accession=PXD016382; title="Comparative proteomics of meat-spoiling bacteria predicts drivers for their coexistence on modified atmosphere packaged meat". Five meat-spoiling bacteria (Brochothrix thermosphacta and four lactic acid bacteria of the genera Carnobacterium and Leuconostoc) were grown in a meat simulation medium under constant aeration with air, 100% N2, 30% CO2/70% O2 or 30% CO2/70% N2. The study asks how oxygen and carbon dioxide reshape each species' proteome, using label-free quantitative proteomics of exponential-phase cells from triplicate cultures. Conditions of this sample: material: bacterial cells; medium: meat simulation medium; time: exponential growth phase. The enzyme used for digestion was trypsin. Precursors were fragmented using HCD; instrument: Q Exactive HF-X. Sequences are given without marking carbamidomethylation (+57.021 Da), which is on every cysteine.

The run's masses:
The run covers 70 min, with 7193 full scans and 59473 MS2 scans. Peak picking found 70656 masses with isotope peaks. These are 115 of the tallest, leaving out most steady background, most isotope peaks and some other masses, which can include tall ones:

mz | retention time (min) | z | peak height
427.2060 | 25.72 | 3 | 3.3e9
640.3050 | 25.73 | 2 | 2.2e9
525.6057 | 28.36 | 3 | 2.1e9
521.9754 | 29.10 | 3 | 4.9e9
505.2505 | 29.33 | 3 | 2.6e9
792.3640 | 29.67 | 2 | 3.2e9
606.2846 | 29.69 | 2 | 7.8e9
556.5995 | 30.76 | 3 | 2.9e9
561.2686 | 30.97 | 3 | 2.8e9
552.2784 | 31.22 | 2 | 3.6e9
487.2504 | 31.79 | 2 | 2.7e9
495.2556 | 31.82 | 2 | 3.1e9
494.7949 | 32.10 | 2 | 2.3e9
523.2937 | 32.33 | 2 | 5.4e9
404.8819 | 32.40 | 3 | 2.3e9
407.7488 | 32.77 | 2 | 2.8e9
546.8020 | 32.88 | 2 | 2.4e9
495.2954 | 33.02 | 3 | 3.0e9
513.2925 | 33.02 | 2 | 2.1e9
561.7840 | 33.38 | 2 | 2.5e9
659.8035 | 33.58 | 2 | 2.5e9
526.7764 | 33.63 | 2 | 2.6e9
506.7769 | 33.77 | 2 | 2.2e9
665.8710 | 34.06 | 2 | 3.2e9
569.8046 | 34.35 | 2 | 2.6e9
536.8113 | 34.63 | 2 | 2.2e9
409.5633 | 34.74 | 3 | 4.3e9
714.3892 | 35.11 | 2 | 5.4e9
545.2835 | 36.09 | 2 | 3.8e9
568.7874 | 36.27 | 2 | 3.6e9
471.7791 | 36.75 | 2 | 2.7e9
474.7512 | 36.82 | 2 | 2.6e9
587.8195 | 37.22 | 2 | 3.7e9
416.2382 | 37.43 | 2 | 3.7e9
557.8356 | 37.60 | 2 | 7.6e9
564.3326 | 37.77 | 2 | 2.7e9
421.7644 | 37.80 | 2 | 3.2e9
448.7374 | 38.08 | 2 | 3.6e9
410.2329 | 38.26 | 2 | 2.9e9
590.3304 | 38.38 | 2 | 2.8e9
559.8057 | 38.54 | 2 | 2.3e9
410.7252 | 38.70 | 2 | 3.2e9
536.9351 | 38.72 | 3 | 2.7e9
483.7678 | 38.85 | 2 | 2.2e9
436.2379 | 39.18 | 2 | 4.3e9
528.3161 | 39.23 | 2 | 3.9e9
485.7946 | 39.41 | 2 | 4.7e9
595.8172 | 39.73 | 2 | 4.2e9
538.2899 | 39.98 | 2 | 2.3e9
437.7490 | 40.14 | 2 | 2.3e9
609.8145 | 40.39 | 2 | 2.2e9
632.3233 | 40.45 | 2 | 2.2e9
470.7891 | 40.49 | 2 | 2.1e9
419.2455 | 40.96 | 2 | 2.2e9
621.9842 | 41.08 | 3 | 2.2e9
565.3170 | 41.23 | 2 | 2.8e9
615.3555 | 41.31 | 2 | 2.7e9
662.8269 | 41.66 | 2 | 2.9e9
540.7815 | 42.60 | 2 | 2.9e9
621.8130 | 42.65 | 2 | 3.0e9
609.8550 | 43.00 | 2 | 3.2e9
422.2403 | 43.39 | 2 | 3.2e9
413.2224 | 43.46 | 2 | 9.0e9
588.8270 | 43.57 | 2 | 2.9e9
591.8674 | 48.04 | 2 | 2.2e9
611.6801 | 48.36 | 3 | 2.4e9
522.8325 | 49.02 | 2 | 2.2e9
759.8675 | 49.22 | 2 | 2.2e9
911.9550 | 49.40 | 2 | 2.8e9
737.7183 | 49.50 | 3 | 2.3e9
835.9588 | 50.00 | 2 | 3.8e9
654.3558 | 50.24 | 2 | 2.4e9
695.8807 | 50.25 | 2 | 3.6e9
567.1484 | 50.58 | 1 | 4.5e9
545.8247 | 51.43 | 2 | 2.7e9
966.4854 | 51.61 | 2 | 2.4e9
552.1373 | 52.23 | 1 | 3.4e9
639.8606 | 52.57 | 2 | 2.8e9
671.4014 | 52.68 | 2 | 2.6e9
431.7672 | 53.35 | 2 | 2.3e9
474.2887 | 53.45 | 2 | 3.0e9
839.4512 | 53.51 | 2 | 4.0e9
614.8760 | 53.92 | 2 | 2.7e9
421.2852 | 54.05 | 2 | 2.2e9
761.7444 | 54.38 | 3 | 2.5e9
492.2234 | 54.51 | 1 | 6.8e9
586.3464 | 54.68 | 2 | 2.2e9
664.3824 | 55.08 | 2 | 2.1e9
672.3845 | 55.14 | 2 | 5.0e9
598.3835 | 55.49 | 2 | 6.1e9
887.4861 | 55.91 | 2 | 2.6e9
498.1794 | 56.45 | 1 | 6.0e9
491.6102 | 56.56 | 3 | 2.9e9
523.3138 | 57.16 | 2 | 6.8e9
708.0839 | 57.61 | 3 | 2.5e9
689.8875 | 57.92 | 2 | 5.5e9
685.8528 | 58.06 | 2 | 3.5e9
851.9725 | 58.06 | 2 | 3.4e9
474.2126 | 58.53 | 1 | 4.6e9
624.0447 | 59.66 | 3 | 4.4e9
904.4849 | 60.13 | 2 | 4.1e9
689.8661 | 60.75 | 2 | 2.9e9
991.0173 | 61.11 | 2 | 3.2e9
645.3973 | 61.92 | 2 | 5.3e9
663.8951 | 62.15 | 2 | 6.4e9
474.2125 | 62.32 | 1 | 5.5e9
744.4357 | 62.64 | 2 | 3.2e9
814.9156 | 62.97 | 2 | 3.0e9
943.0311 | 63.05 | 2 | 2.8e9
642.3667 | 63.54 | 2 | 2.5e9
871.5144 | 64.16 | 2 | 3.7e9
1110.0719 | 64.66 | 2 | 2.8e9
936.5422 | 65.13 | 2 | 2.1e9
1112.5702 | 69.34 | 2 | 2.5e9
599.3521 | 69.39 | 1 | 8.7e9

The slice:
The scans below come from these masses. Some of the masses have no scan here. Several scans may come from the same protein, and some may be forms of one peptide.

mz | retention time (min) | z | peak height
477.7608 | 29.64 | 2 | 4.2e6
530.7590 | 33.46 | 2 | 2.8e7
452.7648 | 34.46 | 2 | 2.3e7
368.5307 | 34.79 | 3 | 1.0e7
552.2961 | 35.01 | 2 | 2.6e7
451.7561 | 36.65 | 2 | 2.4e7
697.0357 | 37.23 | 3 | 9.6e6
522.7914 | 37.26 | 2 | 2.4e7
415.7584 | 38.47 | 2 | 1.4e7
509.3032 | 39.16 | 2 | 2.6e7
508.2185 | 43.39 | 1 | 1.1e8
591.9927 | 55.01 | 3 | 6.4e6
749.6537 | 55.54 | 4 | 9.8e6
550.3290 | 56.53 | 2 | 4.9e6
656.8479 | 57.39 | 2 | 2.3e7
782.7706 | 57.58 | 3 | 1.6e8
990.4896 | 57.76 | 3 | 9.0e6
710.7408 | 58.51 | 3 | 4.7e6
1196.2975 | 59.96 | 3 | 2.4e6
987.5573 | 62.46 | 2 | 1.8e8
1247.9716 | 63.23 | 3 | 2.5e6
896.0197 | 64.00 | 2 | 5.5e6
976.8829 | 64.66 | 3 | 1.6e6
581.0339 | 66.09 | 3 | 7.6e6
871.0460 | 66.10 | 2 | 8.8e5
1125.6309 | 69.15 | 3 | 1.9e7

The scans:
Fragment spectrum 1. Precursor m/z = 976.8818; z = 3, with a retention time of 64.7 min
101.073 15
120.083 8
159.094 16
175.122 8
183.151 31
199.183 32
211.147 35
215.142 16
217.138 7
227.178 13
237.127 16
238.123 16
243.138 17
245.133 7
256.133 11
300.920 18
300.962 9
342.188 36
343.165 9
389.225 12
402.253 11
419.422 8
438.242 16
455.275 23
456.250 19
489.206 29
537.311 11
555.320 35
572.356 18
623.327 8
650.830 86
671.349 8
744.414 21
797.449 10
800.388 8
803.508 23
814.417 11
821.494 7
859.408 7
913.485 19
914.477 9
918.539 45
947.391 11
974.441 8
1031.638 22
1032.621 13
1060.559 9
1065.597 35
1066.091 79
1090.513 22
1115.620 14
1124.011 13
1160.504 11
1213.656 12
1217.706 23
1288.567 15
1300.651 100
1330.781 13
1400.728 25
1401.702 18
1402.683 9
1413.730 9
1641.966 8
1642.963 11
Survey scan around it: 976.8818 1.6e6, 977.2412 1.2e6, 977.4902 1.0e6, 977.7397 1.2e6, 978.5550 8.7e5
Ion assignments: none made
Likeliest peptide: unidentified

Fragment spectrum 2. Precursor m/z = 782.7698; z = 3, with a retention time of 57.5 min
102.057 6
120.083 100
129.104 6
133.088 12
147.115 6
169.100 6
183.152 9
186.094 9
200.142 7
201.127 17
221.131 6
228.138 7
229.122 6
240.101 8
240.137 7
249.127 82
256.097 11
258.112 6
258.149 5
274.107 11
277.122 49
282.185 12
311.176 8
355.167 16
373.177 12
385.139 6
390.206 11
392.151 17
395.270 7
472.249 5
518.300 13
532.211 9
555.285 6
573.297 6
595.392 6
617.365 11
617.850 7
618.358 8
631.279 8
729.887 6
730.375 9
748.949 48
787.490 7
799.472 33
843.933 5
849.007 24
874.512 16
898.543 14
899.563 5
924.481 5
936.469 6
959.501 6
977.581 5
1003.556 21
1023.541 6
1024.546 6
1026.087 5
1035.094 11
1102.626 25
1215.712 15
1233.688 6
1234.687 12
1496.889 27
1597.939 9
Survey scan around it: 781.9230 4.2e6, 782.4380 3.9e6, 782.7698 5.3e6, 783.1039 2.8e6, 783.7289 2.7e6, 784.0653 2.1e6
Ion assignments: 147.115 (y1), 390.206 (y3), 518.300 (y4), 617.365 (y5), 874.512 (y8), 1003.556 (y9), 1102.626 (y10), 1215.712 (y11), 1496.889 (y14), 748.949 (y14^2+), 1597.939 (y15), 799.472 (y15^2+), 849.007 (y16^2+), 898.543 (y17^2+), 977.581 (y19^2+), 1035.094 (y20^2+), 277.122 (b2), 392.151 (b3), 129.104 (y1-18), 258.149 (y2-18), 373.177 (y3-17), 1026.087 (y20-18^2+), 532.211 (b5-18), 631.279 (b6-18), 249.127 (a2), 169.100 (int(PA)), 201.127 (int(TV)), 229.122 (int(VE)), 256.097 (int(DGT-18)), 274.107 (int(DGT)), 282.185 (int(PAL)), 395.270 (int(PALL)), 102.057 (immonium E), 120.083 (immonium F)
Likeliest peptide: FEDGTVVTPALLVESGIVKNEK via the M+1 peak
Estimated confidence: 99%
Source protein: Large ribosomal subunit protein uL15 (rplO, A0A2R7ZUT6)

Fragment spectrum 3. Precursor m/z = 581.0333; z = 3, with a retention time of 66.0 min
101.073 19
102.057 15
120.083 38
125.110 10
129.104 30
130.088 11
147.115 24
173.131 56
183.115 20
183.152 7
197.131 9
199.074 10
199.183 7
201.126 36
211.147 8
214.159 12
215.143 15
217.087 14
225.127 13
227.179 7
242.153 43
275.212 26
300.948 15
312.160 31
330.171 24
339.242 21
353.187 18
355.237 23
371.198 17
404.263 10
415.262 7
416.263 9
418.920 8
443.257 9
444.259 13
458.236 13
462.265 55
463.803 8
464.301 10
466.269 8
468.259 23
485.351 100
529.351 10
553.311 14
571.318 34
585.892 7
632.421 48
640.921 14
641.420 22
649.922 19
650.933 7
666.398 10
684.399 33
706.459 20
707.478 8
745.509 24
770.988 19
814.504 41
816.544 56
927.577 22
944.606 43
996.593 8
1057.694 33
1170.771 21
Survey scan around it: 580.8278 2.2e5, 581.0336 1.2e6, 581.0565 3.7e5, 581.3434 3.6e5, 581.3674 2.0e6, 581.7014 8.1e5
Ion assignments: 147.115 (y1), 275.212 (y2), 485.351 (y4), 632.421 (y5), 745.509 (y6), 816.544 (y7), 944.606 (y8), 1057.694 (y9), 529.351 (y9^2+), 1170.771 (y10), 585.892 (y10^2+), 649.922 (y11^2+), 706.459 (y12^2+), 770.988 (y13^2+), 814.504 (y14^2+), 201.126 (b2), 330.171 (b3), 443.257 (b4), 571.318 (b5), 684.399 (b6), 996.593 (b9), 129.104 (y1-18), 130.088 (y1-17), 927.577 (y8-17), 183.115 (b2-18), 312.160 (b3-18), 553.311 (b5-18), 666.398 (b6-18), 173.131 (a2), 415.262 (a4), 183.152 (int(PI-28)), 199.183 (int(LL-28)), 211.147 (int(PI)), 214.159 (int(IQ-28)), 227.179 (int(LL)), 242.153 (int(IQ)), 339.242 (int(PIK)), 353.187 (int(EIQ-18)), 355.237 (int(IQL)), 371.198 (int(EIQ)), 101.073 (immonium Q), 102.057 (immonium E), 120.083 (immonium F)
Likeliest peptide: LSEIQLLQALFPIKK
Estimated confidence: 99%
Source protein: Transcriptional regulator (CKN69_07425, A0A7Z8G5D8)

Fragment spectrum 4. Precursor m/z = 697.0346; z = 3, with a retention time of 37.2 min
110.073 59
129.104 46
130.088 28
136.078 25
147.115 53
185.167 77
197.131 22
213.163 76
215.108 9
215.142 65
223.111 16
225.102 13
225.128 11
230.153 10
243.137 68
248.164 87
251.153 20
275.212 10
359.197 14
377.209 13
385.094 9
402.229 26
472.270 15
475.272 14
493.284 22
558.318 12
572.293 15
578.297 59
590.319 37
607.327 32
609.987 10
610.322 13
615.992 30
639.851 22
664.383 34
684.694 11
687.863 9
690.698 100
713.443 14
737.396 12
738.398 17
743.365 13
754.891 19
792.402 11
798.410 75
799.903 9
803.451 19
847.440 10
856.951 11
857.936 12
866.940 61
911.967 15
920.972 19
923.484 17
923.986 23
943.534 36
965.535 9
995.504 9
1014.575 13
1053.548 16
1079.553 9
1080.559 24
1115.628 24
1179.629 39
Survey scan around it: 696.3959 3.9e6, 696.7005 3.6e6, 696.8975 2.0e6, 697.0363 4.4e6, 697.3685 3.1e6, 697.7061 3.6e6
Ion assignments: 147.115 (y1), 248.164 (y2), 377.209 (y3), 943.534 (y8), 472.270 (y8^2+), 1014.575 (y9), 1115.628 (y10), 558.318 (y10^2+), 639.851 (y11^2+), 754.891 (y13^2+), 798.410 (y14^2+), 866.940 (y15^2+), 578.297 (y15^3+), 923.484 (y16^2+), 615.992 (y16^3+), 243.137 (b2), 493.284 (b4), 920.972 (b16^2+), 129.104 (y1-18), 130.088 (y1-17), 230.153 (y2-18), 359.197 (y3-18), 857.936 (y15-18^2+), 225.128 (b2-18), 475.272 (b4-18), 792.402 (b7-18), 847.440 (b15-18^2+), 911.967 (b16-18^2+), 215.142 (a2), 690.698 (parent-18^3+), 197.131 (int(PV)), 215.108 (int(VD)), 225.102 (int(HS)), 251.153 (int(IH)), 110.073 (immonium H), 136.078 (immonium Y), 923.986 (y16^2+ iso1)
Likeliest peptide: EIIHSTEYTAPVRVDETK via the M+1 peak
Estimated confidence: 99%
Source protein: DsbA family oxidoreductase (MX635_02250, A0AAW8R6Z8)

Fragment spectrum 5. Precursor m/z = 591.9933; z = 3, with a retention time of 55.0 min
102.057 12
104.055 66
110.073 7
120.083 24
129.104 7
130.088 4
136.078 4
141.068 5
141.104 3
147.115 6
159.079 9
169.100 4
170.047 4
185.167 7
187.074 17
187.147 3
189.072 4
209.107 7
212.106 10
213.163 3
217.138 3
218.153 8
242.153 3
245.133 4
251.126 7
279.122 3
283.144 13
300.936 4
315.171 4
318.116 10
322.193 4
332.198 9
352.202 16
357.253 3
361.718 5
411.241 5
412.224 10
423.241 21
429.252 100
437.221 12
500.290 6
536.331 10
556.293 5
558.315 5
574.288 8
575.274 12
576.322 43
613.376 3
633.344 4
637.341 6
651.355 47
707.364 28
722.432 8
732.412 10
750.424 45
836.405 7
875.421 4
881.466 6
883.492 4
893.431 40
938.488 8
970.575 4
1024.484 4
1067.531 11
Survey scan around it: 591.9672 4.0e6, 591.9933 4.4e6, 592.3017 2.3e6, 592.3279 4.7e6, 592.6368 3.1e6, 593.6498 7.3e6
Ion assignments: none made
Likeliest peptide: unidentified

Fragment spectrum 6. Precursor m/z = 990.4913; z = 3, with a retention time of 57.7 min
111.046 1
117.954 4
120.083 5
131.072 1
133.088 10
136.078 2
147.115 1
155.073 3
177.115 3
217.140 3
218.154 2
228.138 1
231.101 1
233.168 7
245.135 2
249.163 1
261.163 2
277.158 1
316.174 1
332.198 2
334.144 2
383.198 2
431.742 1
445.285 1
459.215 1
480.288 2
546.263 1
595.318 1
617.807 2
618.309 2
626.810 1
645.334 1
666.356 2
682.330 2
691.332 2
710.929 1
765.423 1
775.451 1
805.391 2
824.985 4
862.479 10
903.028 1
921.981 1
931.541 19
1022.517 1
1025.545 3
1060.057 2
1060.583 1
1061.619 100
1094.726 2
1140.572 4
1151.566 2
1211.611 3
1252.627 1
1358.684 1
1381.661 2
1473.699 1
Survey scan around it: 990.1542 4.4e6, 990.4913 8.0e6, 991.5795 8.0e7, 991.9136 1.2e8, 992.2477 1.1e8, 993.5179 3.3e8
Ion assignments: 147.115 (y1), 218.154 (y2), 480.288 (y4), 595.318 (y5), 666.356 (y6), 862.479 (y8), 431.742 (y8^2+), 1025.545 (y9), 1140.572 (y10), 1211.611 (y11), 1358.684 (y12), 1473.699 (y13), 245.135 (b2), 316.174 (b3), 765.423 (b7), 1022.517 (b9), 1151.566 (b10), 1252.627 (b11), 626.810 (b11^2+), 1381.661 (b12), 691.332 (b12^2+), 805.391 (b14^2+), 617.807 (b11-18^2+), 682.330 (b12-18^2+), 217.140 (a2), 334.144 (int(DFA)), 383.198 (int(PVAD)), 459.215 (int(TELD)), 546.263 (int(PVADY)), 645.334 (int(PVADYV)), 120.083 (immonium F), 136.078 (immonium Y), 618.309 (b11-18^2+ iso1)
Likeliest peptide: MLAQAIHQEETELDFADYPVADYVAK via the M+2 peak
Estimated confidence: 99%
Source protein: FAD-dependent oxidoreductase (CKN69_07200, A0A2R8A375)

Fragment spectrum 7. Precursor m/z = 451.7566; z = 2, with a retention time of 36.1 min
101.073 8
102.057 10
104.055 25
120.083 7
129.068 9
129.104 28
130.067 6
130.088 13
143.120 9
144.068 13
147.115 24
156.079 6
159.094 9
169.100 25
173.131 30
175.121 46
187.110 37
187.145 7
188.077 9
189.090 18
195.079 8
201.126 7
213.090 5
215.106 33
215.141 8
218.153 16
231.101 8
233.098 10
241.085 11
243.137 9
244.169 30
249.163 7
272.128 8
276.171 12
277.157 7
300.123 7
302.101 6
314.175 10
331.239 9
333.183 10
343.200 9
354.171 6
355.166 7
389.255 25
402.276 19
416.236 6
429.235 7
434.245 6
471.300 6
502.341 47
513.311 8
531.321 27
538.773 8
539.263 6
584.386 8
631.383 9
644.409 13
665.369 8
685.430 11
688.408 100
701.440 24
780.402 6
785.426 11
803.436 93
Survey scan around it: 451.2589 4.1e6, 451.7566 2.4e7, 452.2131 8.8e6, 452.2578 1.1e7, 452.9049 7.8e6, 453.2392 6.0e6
Ion assignments: 175.121 (y1), 276.171 (y2), 389.255 (y3), 502.341 (y4), 631.383 (y5), 688.408 (y6), 803.436 (y7), 215.106 (b2), 272.128 (b3), 785.426 (y7-18), 187.110 (a2), 187.145 (int(LT-28)), 215.141 (int(LT)), 243.137 (int(EL)), 302.101 (int(DGE)), 102.057 (immonium E)
Likeliest peptide: VDGELLTR
Estimated confidence: 99%
Source protein: FAD-dependent oxidoreductase (CKN69_07200, A0A2R8A375)
Another precursor seems to contribute: EEIEALAK, 2+, precursor 451.75. Ions: 147.115 (y1), 218.153 (y2), 331.239 (y3), 402.276 (y4), 531.321 (y5), 644.409 (y6)

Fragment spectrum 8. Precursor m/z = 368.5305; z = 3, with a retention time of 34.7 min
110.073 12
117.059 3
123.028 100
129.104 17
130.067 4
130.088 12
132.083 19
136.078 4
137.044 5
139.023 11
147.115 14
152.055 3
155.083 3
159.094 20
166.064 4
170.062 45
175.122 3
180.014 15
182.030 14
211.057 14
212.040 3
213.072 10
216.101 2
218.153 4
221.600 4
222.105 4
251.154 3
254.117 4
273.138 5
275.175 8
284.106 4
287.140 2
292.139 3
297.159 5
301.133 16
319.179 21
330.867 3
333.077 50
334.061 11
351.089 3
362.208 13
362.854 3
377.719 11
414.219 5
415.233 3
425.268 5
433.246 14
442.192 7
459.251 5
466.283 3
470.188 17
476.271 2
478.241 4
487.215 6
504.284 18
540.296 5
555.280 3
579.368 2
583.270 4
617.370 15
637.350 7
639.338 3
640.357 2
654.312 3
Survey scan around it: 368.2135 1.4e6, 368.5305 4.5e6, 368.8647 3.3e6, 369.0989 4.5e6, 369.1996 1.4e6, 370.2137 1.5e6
Ion assignments: 147.115 (y1), 218.153 (y2), 275.175 (y3), 362.208 (y4), 433.246 (y5), 504.284 (y6), 617.370 (y7), 377.719 (y8^2+), 459.251 (y9^2+), 487.215 (b3), 129.104 (y1-18), 130.088 (y1-17), 415.233 (y5-18), 362.854 (parent-17^3+), 216.101 (int(ASG)), 287.140 (int(AASG)), 414.219 (int(YHL)), 110.073 (immonium H), 136.078 (immonium Y), 159.094 (immonium W)
Likeliest peptide: WYHLAASGAK
Estimated confidence: 99%
Source protein: FAD-dependent oxidoreductase (CKN69_07200, A0A2R8A375)

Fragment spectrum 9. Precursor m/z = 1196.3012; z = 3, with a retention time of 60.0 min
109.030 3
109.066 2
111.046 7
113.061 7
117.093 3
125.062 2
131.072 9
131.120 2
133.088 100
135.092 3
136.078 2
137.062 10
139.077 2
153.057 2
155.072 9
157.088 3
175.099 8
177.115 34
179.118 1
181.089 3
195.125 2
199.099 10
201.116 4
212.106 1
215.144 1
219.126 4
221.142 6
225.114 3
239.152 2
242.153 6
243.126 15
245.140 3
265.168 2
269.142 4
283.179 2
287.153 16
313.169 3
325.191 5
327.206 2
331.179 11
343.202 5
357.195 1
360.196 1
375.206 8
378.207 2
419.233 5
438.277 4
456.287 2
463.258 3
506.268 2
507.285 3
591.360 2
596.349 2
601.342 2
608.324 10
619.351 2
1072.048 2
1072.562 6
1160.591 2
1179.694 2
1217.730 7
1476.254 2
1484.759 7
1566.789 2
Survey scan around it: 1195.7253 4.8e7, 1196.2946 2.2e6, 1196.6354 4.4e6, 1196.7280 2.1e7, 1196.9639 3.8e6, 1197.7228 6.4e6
Ion assignments: 1072.562 (y8), 1072.048 (y18^2+), 1484.759 (y26^2+), 242.153 (b2), 343.202 (b3), 456.287 (b4), 619.351 (b5), 1476.254 (y26-17^2+), 325.191 (b3-18), 438.277 (b4-18), 601.342 (b5-18), 591.360 (a5), 136.078 (immonium Y)
Likeliest peptide: LQTLYPNATLVETPSNESGILCLPYHTQWIK
Estimated confidence: 60%
Other contenders: another sequence or form - 40%
Source protein: Transcriptional regulator (CKN69_07425, A0A7Z8G5D8), if the peptide is right

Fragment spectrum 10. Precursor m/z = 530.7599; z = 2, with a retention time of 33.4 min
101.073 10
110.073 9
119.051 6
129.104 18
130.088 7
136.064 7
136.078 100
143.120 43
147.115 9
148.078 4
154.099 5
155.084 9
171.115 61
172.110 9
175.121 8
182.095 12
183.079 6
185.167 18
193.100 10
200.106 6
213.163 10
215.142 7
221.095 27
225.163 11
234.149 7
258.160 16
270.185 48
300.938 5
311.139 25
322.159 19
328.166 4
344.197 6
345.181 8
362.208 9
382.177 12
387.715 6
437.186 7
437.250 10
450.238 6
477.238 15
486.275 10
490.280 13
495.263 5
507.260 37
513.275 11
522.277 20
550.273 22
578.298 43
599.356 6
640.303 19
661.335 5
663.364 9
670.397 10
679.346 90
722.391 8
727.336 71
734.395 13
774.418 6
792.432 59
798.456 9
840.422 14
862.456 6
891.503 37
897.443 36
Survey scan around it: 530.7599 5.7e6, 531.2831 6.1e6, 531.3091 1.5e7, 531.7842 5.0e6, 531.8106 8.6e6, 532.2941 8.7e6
Ion assignments: 147.115 (y1), 234.149 (y2), 362.208 (y3), 477.238 (y4), 640.303 (y5), 727.336 (y6), 840.422 (y7), 897.443 (y8), 221.095 (b2), 129.104 (y1-18), 130.088 (y1-17), 344.197 (y3-18), 345.181 (y3-17), 193.100 (a2), 101.073 (immonium Q), 136.078 (immonium Y)
Likeliest peptide: YGISYDQSK
Estimated confidence: 99%
Source protein: DsbA family oxidoreductase (MX635_02250, A0AAW8R6Z8)
Another precursor seems to contribute: QAQAILDM[+15.9949]R, 2+, precursor 531.28. Ions: 175.121 (y1), 200.106 (b2), 322.159 (y2), 328.166 (b3), 437.186 (y3), 550.273 (y4), 663.364 (y5), 734.395 (y6), 862.456 (y7)

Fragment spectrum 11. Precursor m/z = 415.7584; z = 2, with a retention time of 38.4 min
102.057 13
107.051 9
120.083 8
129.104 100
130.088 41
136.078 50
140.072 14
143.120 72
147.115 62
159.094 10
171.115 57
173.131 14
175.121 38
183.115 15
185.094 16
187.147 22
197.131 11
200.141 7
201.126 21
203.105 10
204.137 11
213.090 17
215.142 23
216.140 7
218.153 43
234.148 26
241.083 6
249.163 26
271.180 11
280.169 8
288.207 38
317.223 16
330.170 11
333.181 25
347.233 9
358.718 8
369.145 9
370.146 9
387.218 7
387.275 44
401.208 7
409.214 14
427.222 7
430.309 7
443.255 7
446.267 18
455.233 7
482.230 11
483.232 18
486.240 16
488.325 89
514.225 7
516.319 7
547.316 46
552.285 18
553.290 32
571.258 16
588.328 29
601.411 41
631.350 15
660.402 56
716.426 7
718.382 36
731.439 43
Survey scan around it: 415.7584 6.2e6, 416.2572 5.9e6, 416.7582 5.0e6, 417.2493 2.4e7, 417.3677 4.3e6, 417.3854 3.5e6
Ion assignments: 147.115 (y1), 218.153 (y2), 333.181 (y3), 446.267 (y4), 547.316 (y5), 660.402 (y6), 731.439 (y7), 171.115 (b2), 129.104 (y1-18), 130.088 (y1-17), 200.141 (y2-18), 201.126 (y2-17), 143.120 (a2), 330.170 (int(TID)), 401.208 (int(TIDA)), 443.255 (int(LTID))
Likeliest peptide: VALTIDAK
Estimated confidence: 99%
Source protein: FAD-dependent oxidoreductase (CKN69_07200, A0A2R8A375)

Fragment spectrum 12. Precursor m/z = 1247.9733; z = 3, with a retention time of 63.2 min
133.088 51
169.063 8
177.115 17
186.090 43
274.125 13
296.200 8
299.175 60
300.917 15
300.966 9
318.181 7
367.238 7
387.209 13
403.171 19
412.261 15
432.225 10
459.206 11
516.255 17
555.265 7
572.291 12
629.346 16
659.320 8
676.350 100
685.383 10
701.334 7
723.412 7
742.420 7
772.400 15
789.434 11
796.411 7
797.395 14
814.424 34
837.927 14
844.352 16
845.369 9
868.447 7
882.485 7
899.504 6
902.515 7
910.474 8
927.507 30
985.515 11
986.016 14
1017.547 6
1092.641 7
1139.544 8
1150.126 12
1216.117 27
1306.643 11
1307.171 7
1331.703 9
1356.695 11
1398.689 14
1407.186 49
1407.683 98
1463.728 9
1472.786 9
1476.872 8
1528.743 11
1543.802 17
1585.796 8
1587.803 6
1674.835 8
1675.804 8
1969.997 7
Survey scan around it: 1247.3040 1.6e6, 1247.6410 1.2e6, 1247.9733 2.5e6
Ion assignments: 318.181 (y3), 432.225 (y4), 676.350 (y6), 789.434 (y7), 902.515 (y8), 1017.547 (y9), 1331.703 (y12), 1543.802 (y14), 772.400 (y14^2+), 1674.835 (y15), 837.927 (y15^2+), 985.515 (y18^2+), 1407.186 (y25^2+), 1463.728 (y26^2+), 186.090 (b2), 299.175 (b3), 412.261 (b4), 572.291 (b5), 685.383 (b6), 814.424 (b7), 927.507 (b8), 659.320 (y6-17), 1398.689 (y25-17^2+), 169.063 (b2-17), 555.265 (b5-17), 796.411 (b7-18), 797.395 (b7-17), 910.474 (b8-17), 274.125 (int(LC)), 296.200 (int(PVV)), 387.209 (int(LLC)), 403.171 (int(CLE)), 516.255 (int(LCLE)), 986.016 (y18^2+ iso1), 1407.683 (y25^2+ iso1)
Likeliest peptide: GQLLCLEIPEETSNWPVVMPDGEKDIIPFNNGK via the M+2 peak
Estimated confidence: 95%
Other contenders: GQLLCLEIPEETSN[+0.9840]WPVVMPDGEKDIIPFNNGK via the M+1 peak - 5%
A deamidated peptide is hard to tell from a heavier isotope of the unmodified one.
Source protein: FAD-dependent oxidoreductase (CKN69_07200, A0A2R8A375)

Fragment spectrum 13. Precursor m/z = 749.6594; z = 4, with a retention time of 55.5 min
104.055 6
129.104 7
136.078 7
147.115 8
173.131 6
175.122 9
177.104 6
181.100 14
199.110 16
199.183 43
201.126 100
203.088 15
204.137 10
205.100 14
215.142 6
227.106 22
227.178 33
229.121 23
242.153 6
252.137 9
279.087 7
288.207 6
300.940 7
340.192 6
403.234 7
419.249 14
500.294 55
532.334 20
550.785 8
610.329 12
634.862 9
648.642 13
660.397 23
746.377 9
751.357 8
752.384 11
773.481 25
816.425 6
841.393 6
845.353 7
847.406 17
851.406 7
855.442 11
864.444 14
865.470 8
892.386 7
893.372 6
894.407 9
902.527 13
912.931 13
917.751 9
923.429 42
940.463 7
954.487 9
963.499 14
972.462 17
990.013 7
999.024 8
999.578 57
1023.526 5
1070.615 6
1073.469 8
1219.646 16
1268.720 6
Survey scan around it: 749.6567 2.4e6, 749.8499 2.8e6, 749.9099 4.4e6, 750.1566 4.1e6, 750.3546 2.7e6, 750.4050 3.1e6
Ion assignments: 175.122 (y1), 288.207 (y2), 419.249 (y3), 532.334 (y4), 660.397 (y5), 773.481 (y6), 902.527 (y7), 999.578 (y8), 500.294 (y8^2+), 1070.615 (y9), 1268.720 (y11), 634.862 (y11^2+), 227.178 (b2), 864.444 (b16^2+), 963.499 (b18^2+), 999.024 (b19^2+), 855.442 (b16-18^2+), 954.487 (b18-18^2+), 990.013 (b19-18^2+), 199.183 (a2), 181.100 (int(TP-18)), 199.110 (int(TP)), 201.126 (int(DL-28)), 215.142 (int(LT)), 227.106 (int(PE)), 229.121 (int(DL)), 242.153 (int(LQ)), 340.192 (int(PEL)), 104.055 (immonium M), 136.078 (immonium Y)
Likeliest peptide: IIVGATHENDKGYDLTPTAPELQLMLR
Estimated confidence: 90%
Source protein: FAD-dependent oxidoreductase (CKN69_07200, A0A2R8A375)

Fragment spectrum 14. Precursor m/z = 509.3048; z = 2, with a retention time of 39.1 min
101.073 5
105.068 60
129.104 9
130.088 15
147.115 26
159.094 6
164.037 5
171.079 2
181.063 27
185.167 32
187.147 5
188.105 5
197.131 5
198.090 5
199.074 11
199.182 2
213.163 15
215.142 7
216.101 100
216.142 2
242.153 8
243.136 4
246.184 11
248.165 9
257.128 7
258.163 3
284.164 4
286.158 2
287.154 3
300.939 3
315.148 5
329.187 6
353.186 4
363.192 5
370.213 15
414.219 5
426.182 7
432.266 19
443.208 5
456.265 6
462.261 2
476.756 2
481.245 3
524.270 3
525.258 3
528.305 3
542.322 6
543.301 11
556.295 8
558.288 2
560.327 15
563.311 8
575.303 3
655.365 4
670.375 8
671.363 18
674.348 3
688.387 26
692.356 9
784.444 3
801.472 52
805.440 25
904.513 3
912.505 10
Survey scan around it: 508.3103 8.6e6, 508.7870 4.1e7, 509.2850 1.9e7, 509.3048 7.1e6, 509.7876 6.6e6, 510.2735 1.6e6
Ion assignments: none made
Likeliest peptide: unknown

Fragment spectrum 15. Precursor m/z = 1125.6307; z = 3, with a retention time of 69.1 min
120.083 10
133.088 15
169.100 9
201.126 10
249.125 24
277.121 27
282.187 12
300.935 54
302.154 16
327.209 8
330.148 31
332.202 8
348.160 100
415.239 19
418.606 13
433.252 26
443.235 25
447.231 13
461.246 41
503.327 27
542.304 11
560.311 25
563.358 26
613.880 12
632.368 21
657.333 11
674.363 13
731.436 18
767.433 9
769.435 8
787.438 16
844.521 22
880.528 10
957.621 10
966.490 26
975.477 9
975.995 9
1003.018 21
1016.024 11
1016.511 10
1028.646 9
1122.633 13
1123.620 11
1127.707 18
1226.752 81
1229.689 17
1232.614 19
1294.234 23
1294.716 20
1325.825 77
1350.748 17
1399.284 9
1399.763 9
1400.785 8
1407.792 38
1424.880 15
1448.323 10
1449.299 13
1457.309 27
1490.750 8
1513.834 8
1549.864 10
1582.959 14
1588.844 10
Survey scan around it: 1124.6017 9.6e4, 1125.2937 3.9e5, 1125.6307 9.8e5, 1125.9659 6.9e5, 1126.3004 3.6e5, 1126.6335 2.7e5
Ion assignments: 503.327 (y5), 632.368 (y6), 731.436 (y7), 844.521 (y8), 957.621 (y9), 1028.646 (y10), 563.358 (y11^2+), 1226.752 (y12), 613.880 (y12^2+), 1325.825 (y13), 1424.880 (y14), 1582.959 (y16), 1122.633 (y21^2+), 1229.689 (y23^2+), 1294.234 (y24^2+), 1350.748 (y25^2+), 1407.792 (y26^2+), 1457.309 (y27^2+), 1513.834 (y28^2+), 277.121 (b2), 348.160 (b3), 461.246 (b4), 560.311 (b5), 674.363 (b6), 787.438 (b7), 1400.785 (b12), 975.477 (b17^2+), 1399.284 (y26-17^2+), 1448.323 (y27-18^2+), 330.148 (b3-18), 443.235 (b4-18), 542.304 (b5-18), 657.333 (b6-17), 769.435 (b7-18), 966.490 (b17-18^2+), 1016.024 (b18-18^2+), 1016.511 (b18-17^2+), 249.125 (a2), 433.252 (a4), 169.100 (int(PA)), 201.126 (int(TV)), 282.187 (int(PAL)), 327.209 (int(IVN)), 332.202 (int(FAI)), 120.083 (immonium F)
Likeliest peptide: EFAIVNLETLNRFEDGTVVTPALLVESGIVK via the M+1 peak
Estimated confidence: 99%
Source protein: Large ribosomal subunit protein uL15 (rplO, A0A2R7ZUT6)

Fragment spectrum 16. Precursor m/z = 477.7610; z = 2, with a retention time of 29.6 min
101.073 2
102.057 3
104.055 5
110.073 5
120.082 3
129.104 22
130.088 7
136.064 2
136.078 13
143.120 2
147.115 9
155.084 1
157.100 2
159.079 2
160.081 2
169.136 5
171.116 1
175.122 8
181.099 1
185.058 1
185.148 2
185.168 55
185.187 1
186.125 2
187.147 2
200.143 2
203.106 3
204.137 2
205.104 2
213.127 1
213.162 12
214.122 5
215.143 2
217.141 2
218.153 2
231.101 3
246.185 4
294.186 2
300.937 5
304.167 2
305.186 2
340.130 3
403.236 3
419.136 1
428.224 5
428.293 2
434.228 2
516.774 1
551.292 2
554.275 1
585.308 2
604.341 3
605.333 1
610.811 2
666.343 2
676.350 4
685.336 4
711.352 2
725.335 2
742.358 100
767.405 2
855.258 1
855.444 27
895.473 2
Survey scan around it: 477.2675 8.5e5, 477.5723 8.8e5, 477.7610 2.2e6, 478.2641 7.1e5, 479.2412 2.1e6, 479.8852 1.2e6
Ion assignments: 175.122 (y1), 304.167 (y2), 403.236 (y3), 685.336 (y6), 742.358 (y7), 855.444 (y8), 428.224 (y8^2+), 213.162 (b2), 725.335 (y7-17), 185.168 (a2), 143.120 (int(LG-28)), 171.116 (int(LG)), 340.130 (int(GN[-17.0265]GQ)), 101.073 (immonium Q), 102.057 (immonium E)
Likeliest peptide: VLGN[-17.0265]GQVER
Estimated confidence: 40%
Other contenders: VLGNGQ[-17.0265]VER - 30%; another sequence or form - 30%
Positional isomers that this scan does not fully resolve.
Source protein: Large ribosomal subunit protein uL15 (rplO, A0A2R7ZUT6), if the peptide is right

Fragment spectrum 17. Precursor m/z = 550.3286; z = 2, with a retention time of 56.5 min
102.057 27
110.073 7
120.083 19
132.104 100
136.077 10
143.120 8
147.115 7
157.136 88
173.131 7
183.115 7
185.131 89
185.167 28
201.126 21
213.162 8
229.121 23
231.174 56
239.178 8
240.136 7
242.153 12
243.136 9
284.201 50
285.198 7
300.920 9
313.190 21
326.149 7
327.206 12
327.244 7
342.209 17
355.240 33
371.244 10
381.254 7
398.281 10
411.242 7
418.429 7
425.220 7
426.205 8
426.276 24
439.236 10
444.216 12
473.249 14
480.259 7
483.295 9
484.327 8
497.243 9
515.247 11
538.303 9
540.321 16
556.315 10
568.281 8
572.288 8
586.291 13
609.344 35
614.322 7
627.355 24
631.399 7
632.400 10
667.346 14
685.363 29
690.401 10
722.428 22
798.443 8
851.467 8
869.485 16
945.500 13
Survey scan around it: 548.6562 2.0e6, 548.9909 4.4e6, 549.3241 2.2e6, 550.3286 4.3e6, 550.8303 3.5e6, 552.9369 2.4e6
Ion assignments: 132.104 (y1), 231.174 (y2), 185.131 (b2), 284.201 (b3), 355.240 (b4), 426.276 (b5), 483.295 (b6), 540.321 (b7), 627.355 (b8), 869.485 (b10), 213.162 (y2-18), 342.209 (y3-18), 798.443 (y9-18), 609.344 (b8-18), 722.428 (b9-18), 851.467 (b10-18), 157.136 (a2), 327.244 (a4), 398.281 (a5), 173.131 (int(SI-28)), 183.115 (int(SI-18)), 201.126 (int(SI)), 229.121 (int(EV)), 242.153 (int(VAA)), 243.136 (int(IE)), 102.057 (immonium E)
Likeliest peptide: AIVAAGGSIEVI
Estimated confidence: 99%
Source protein: Large ribosomal subunit protein uL15 (rplO, A0A2R7ZUT6)

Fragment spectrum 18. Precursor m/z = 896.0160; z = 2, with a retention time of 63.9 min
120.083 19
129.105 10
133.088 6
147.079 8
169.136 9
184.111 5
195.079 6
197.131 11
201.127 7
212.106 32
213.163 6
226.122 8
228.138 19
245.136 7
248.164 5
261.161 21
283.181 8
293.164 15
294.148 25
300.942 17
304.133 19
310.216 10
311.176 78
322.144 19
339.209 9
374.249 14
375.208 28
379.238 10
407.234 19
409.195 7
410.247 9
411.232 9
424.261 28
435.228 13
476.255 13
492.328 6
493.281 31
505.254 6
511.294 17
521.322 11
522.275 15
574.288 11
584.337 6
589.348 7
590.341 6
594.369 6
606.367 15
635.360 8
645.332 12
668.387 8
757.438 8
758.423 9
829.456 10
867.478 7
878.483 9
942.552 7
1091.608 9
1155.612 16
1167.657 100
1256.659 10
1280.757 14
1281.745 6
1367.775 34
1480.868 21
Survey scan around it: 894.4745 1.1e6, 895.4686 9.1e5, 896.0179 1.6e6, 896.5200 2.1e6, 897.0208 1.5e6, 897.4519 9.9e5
Ion assignments: 248.164 (y2), 411.232 (y3), 645.332 (y5), 758.423 (y6), 829.456 (y7), 1167.657 (y10), 584.337 (y10^2+), 1367.775 (y12), 1480.868 (y13), 212.106 (b2), 311.176 (b3), 424.261 (b4), 511.294 (b5), 129.105 (y1-18), 195.079 (b2-17), 293.164 (b3-18), 294.148 (b3-17), 407.234 (b4-17), 493.281 (b5-18), 606.367 (b6-18), 184.111 (a2), 283.181 (a3), 169.136 (int(PV-28)), 197.131 (int(PV)), 201.127 (int(LS)), 213.163 (int(VL)), 226.122 (int(PQ)), 310.216 (int(PVL)), 339.209 (int(LPQ)), 410.247 (int(PQIA)), 594.369 (int(PQIALA))
Likeliest peptide: NPVLSLPQIALAYYTK
Estimated confidence: 99%
Source protein: Transcriptional regulator (CKN69_07425, A0A7Z8G5D8)

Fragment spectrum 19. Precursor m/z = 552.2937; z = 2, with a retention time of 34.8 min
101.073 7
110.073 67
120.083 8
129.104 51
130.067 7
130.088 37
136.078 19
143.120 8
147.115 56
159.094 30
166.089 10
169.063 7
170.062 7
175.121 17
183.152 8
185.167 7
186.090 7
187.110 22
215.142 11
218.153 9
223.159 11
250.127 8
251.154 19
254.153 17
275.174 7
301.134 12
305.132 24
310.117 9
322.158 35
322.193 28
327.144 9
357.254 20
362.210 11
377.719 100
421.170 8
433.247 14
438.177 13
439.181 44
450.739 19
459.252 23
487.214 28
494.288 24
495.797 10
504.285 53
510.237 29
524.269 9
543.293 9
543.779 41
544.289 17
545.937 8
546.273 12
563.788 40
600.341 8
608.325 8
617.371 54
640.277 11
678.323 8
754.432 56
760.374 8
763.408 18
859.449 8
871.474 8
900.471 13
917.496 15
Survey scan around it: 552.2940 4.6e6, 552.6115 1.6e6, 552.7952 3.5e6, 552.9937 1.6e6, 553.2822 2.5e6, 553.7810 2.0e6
The same neutral mass as scan 8, in a different charge state and at about the same time. Shared peaks include scan 8's y2, y3, y4, y5, y6, y7, y8^2+ and y9^2+.
Ion assignments: 147.115 (y1), 218.153 (y2), 275.174 (y3), 362.210 (y4), 433.247 (y5), 504.285 (y6), 617.371 (y7), 754.432 (y8), 377.719 (y8^2+), 917.496 (y9), 459.252 (y9^2+), 487.214 (b3), 129.104 (y1-18), 130.088 (y1-17), 600.341 (y7-17), 900.471 (y9-17), 450.739 (y9-17^2+), 322.158 (a2), 543.293 (parent-18^2+), 543.779 (parent-17^2+), 223.159 (int(HL-28)), 251.154 (int(HL)), 301.134 (int(YH)), 322.193 (int(HLA)), 110.073 (immonium H), 136.078 (immonium Y), 159.094 (immonium W)
Likeliest peptide: WYHLAASGAK
Estimated confidence: 99%
Source protein: FAD-dependent oxidoreductase (CKN69_07200, A0A2R8A375)

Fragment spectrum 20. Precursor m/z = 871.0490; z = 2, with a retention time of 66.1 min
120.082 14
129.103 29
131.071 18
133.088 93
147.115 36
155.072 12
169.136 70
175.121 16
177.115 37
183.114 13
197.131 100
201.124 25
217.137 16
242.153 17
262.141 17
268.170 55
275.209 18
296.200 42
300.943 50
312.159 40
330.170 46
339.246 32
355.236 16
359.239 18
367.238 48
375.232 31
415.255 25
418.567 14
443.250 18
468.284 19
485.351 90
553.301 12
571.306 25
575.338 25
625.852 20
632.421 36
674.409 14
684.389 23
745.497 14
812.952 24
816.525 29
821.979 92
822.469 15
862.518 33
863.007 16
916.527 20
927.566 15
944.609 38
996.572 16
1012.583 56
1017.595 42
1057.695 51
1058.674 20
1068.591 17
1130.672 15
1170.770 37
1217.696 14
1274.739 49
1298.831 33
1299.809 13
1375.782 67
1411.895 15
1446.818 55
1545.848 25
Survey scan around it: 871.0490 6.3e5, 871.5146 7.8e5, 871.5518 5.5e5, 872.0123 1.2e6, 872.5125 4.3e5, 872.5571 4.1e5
Same neutral mass as scan 3, at another charge and at about the same time. The peaks in common include scan 3's y1, y2, y4, y5, y6, y8, y9 and y10.
Ion assignments: 147.115 (y1), 275.209 (y2), 485.351 (y4), 632.421 (y5), 745.497 (y6), 816.525 (y7), 944.609 (y8), 1057.695 (y9), 1170.770 (y10), 1298.831 (y11), 1411.895 (y12), 201.124 (b2), 330.170 (b3), 443.250 (b4), 571.306 (b5), 684.389 (b6), 996.572 (b9), 129.103 (y1-18), 927.566 (y8-17), 183.114 (b2-18), 312.159 (b3-18), 553.301 (b5-18), 415.255 (a4), 862.518 (parent-17^2+), 355.236 (int(IQL)), 120.082 (immonium F)
Likeliest peptide: LSEIQLLQALFPIKK
Estimated confidence: 99%
Source protein: Transcriptional regulator (CKN69_07425, A0A7Z8G5D8)
Another precursor seems to contribute: VPVATGSLTELVTVLDK, 2+, precursor 871.51. Ions: 197.131 (b2), 262.141 (y2), 296.200 (b3), 367.238 (b4), 468.284 (b5), 575.338 (y5), 674.409 (y6), 1068.591 (b11), 1130.672 (y10), 1375.782 (y13), 1446.818 (y14)

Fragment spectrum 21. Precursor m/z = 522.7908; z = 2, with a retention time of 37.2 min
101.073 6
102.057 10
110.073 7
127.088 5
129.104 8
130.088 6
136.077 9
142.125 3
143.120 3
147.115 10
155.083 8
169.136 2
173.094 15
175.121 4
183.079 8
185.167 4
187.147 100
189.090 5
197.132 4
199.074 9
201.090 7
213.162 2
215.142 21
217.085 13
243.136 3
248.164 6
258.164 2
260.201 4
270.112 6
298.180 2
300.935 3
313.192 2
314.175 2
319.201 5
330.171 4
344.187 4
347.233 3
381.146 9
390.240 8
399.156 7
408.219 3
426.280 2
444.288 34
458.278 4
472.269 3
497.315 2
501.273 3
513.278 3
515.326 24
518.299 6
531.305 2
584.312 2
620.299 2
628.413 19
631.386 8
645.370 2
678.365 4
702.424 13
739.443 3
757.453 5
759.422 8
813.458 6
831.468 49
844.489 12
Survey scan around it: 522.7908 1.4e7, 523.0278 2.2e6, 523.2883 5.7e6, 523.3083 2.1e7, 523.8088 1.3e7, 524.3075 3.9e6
Ion assignments: 147.115 (y1), 260.201 (y2), 347.233 (y3), 444.288 (y4), 515.326 (y5), 258.164 (y5^2+), 628.413 (y6), 757.453 (y7), 844.489 (y8), 201.090 (b2), 129.104 (y1-18), 130.088 (y1-17), 426.280 (y4-18), 497.315 (y5-18), 739.443 (y7-18), 183.079 (b2-18), 270.112 (b3-18), 399.156 (b4-18), 102.057 (a1), 173.094 (a2), 298.180 (int(PSL)), 314.175 (int(ELA)), 330.171 (int(SEL))
Likeliest peptide: EASELAPSLK
Estimated confidence: 99%
Source protein: FAD-dependent oxidoreductase (CKN69_07200, A0A2R8A375)
Another precursor seems to contribute: TIEALQAATK, 2+, precursor 523.31. Ions: 215.142 (b2), 248.164 (y2), 319.201 (y3), 344.187 (b3), 390.240 (y4), 518.299 (y5), 631.386 (y6), 702.424 (y7), 831.468 (y8)

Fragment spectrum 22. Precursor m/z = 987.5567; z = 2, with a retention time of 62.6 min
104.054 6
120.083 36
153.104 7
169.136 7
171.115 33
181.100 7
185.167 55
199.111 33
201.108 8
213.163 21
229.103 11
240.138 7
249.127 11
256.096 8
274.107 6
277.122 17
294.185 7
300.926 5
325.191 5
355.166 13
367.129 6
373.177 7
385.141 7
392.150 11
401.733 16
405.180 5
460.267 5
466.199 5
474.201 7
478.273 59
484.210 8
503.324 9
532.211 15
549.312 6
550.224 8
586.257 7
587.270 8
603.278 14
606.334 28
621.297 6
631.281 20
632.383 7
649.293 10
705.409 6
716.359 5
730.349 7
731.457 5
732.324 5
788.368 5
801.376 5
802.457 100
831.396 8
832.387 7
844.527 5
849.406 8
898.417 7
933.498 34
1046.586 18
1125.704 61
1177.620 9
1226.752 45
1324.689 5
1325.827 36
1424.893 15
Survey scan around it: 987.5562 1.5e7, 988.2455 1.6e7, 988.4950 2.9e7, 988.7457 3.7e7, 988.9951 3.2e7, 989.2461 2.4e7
Ion assignments: 503.324 (y5), 844.527 (y8), 1125.704 (y11), 1226.752 (y12), 1325.827 (y13), 1424.893 (y14), 277.122 (b2), 392.150 (b3), 550.224 (b5), 649.293 (b6), 849.406 (b8), 532.211 (b5-18), 631.281 (b6-18), 730.349 (b7-18), 831.396 (b8-18), 249.127 (a2), 621.297 (a6), 256.096 (int(DGT-18)), 274.107 (int(DGT)), 373.177 (int(DGTV)), 120.083 (immonium F)
Likeliest peptide: FEDGTVVTPALLVESGIVK
Estimated confidence: 90%
Source protein: Large ribosomal subunit protein uL15 (rplO, A0A2R7ZUT6)

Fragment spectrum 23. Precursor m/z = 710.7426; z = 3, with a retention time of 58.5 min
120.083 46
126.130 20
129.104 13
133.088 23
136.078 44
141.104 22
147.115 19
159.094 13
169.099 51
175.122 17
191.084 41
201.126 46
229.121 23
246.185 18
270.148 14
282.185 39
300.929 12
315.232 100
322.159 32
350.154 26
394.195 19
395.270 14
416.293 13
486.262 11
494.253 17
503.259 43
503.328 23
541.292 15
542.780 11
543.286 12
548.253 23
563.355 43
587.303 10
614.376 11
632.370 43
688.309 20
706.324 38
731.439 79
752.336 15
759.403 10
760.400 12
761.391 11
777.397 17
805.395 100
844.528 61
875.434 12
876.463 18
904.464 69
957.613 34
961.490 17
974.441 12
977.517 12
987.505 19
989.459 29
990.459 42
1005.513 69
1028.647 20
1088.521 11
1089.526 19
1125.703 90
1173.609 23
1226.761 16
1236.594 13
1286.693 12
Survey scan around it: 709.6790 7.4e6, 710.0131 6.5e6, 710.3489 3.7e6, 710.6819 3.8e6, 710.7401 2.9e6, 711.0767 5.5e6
Relative to scan 22, the neutral mass is about 156.11 Da heavier. Recurring here: scan 22's y5, y8, y11 and y12. Moved by the same mass: that scan's b3 to 548.253 (b4 here), b5 to 706.324 (b6 here), b6 to 805.395 (b7 here), b8 to 1005.513 (b9 here).
Ion assignments: 147.115 (y1), 246.185 (y2), 416.293 (y4), 503.328 (y5), 632.370 (y6), 731.439 (y7), 844.528 (y8), 957.613 (y9), 1028.647 (y10), 1125.703 (y11), 563.355 (y11^2+), 1226.761 (y12), 548.253 (b4), 706.324 (b6), 805.395 (b7), 904.464 (b8), 1005.513 (b9), 503.259 (b9^2+), 1173.609 (b11), 587.303 (b11^2+), 1286.693 (b12), 129.104 (y1-18), 688.309 (b6-18), 394.195 (b7-18^2+), 987.505 (b9-18), 494.253 (b9-18^2+), 542.780 (b10-18^2+), 777.397 (a7), 876.463 (a8), 977.517 (a9), 141.104 (int(PA-28)), 169.099 (int(PA)), 201.126 (int(TV)), 229.121 (int(VE)), 270.148 (int(TPA)), 282.185 (int(PAL)), 395.270 (int(PALL)), 120.083 (immonium F), 543.286 (b10-18^2+ iso1)
Likeliest peptide: RFEDGTVVTPALLVESGIVK
Estimated confidence: 99%
Source protein: Large ribosomal subunit protein uL15 (rplO, A0A2R7ZUT6)

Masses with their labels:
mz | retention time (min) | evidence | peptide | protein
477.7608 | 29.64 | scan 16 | VLGN[-17.0265]GQVER (only a guess) | rplO, if the peptide is right
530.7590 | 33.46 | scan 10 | YGISYDQSK | DsbA family oxidoreductase (A0AAW8R6Z8)
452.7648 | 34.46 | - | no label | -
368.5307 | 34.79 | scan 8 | WYHLAASGAK | FAD-dependent oxidoreductase (A0A2R8A375)
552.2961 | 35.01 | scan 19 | WYHLAASGAK | FAD-dependent oxidoreductase (A0A2R8A375)
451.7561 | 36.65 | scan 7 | VDGELLTR | FAD-dependent oxidoreductase (A0A2R8A375)
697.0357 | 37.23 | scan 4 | EIIHSTEYTAPVRVDETK via the M+1 peak | DsbA family oxidoreductase (A0AAW8R6Z8)
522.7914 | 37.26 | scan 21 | EASELAPSLK | FAD-dependent oxidoreductase (A0A2R8A375)
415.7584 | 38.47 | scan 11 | VALTIDAK | FAD-dependent oxidoreductase (A0A2R8A375)
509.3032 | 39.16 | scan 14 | no label | -
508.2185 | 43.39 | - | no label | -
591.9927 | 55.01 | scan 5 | no label | -
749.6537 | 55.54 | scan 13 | IIVGATHENDKGYDLTPTAPELQLMLR | FAD-dependent oxidoreductase (A0A2R8A375)
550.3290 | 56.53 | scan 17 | AIVAAGGSIEVI | rplO
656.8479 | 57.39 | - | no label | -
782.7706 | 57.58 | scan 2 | FEDGTVVTPALLVESGIVKNEK via the M+1 peak | rplO
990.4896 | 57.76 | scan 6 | MLAQAIHQEETELDFADYPVADYVAK via the M+2 peak | FAD-dependent oxidoreductase (A0A2R8A375)
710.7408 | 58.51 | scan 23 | RFEDGTVVTPALLVESGIVK | rplO
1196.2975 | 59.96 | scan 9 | LQTLYPNATLVETPSNESGILCLPYHTQWIK (uncertain) | Transcriptional regulator (A0A7Z8G5D8), if the peptide is right
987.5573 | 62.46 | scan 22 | FEDGTVVTPALLVESGIVK | rplO
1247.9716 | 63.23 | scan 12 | GQLLCLEIPEETSNWPVVMPDGEKDIIPFNNGK via the M+2 peak | FAD-dependent oxidoreductase (A0A2R8A375)
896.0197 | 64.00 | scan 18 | NPVLSLPQIALAYYTK | Transcriptional regulator (A0A7Z8G5D8)
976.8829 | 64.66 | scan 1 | no label | -
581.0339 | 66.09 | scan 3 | LSEIQLLQALFPIKK | Transcriptional regulator (A0A7Z8G5D8)
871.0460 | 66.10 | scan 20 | LSEIQLLQALFPIKK | Transcriptional regulator (A0A7Z8G5D8)
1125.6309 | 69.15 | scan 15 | EFAIVNLETLNRFEDGTVVTPALLVESGIVK via the M+1 peak | rplO

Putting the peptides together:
- Scans 2, 15, 17, 22 and 23: 5 peptides of Large ribosomal subunit protein uL15 (rplO, A0A2R7ZUT6). These scans cover residues 73-106 and 135-146 of its 146 residues. Scan 16 may belong here too.
- Scans 3, 18 and 20: 2 peptides of Transcriptional regulator (CKN69_07425, A0A7Z8G5D8). These scans cover residues 44-58 and 193-208 of its 288 residues. Scan 9 may belong here too.
- Scans 4 and 10: 2 peptides of DsbA family oxidoreductase (MX635_02250, A0AAW8R6Z8). These scans cover residues 60-68 and 151-168 of its 228 residues.
- Scans 6, 7, 8, 11, 12, 13, 19 and 21: 7 peptides of FAD-dependent oxidoreductase (CKN69_07200, A0A2R8A375). These scans cover residues 66-75, 159-166, 184-191, 230-299 and 350-375 of its 378 residues.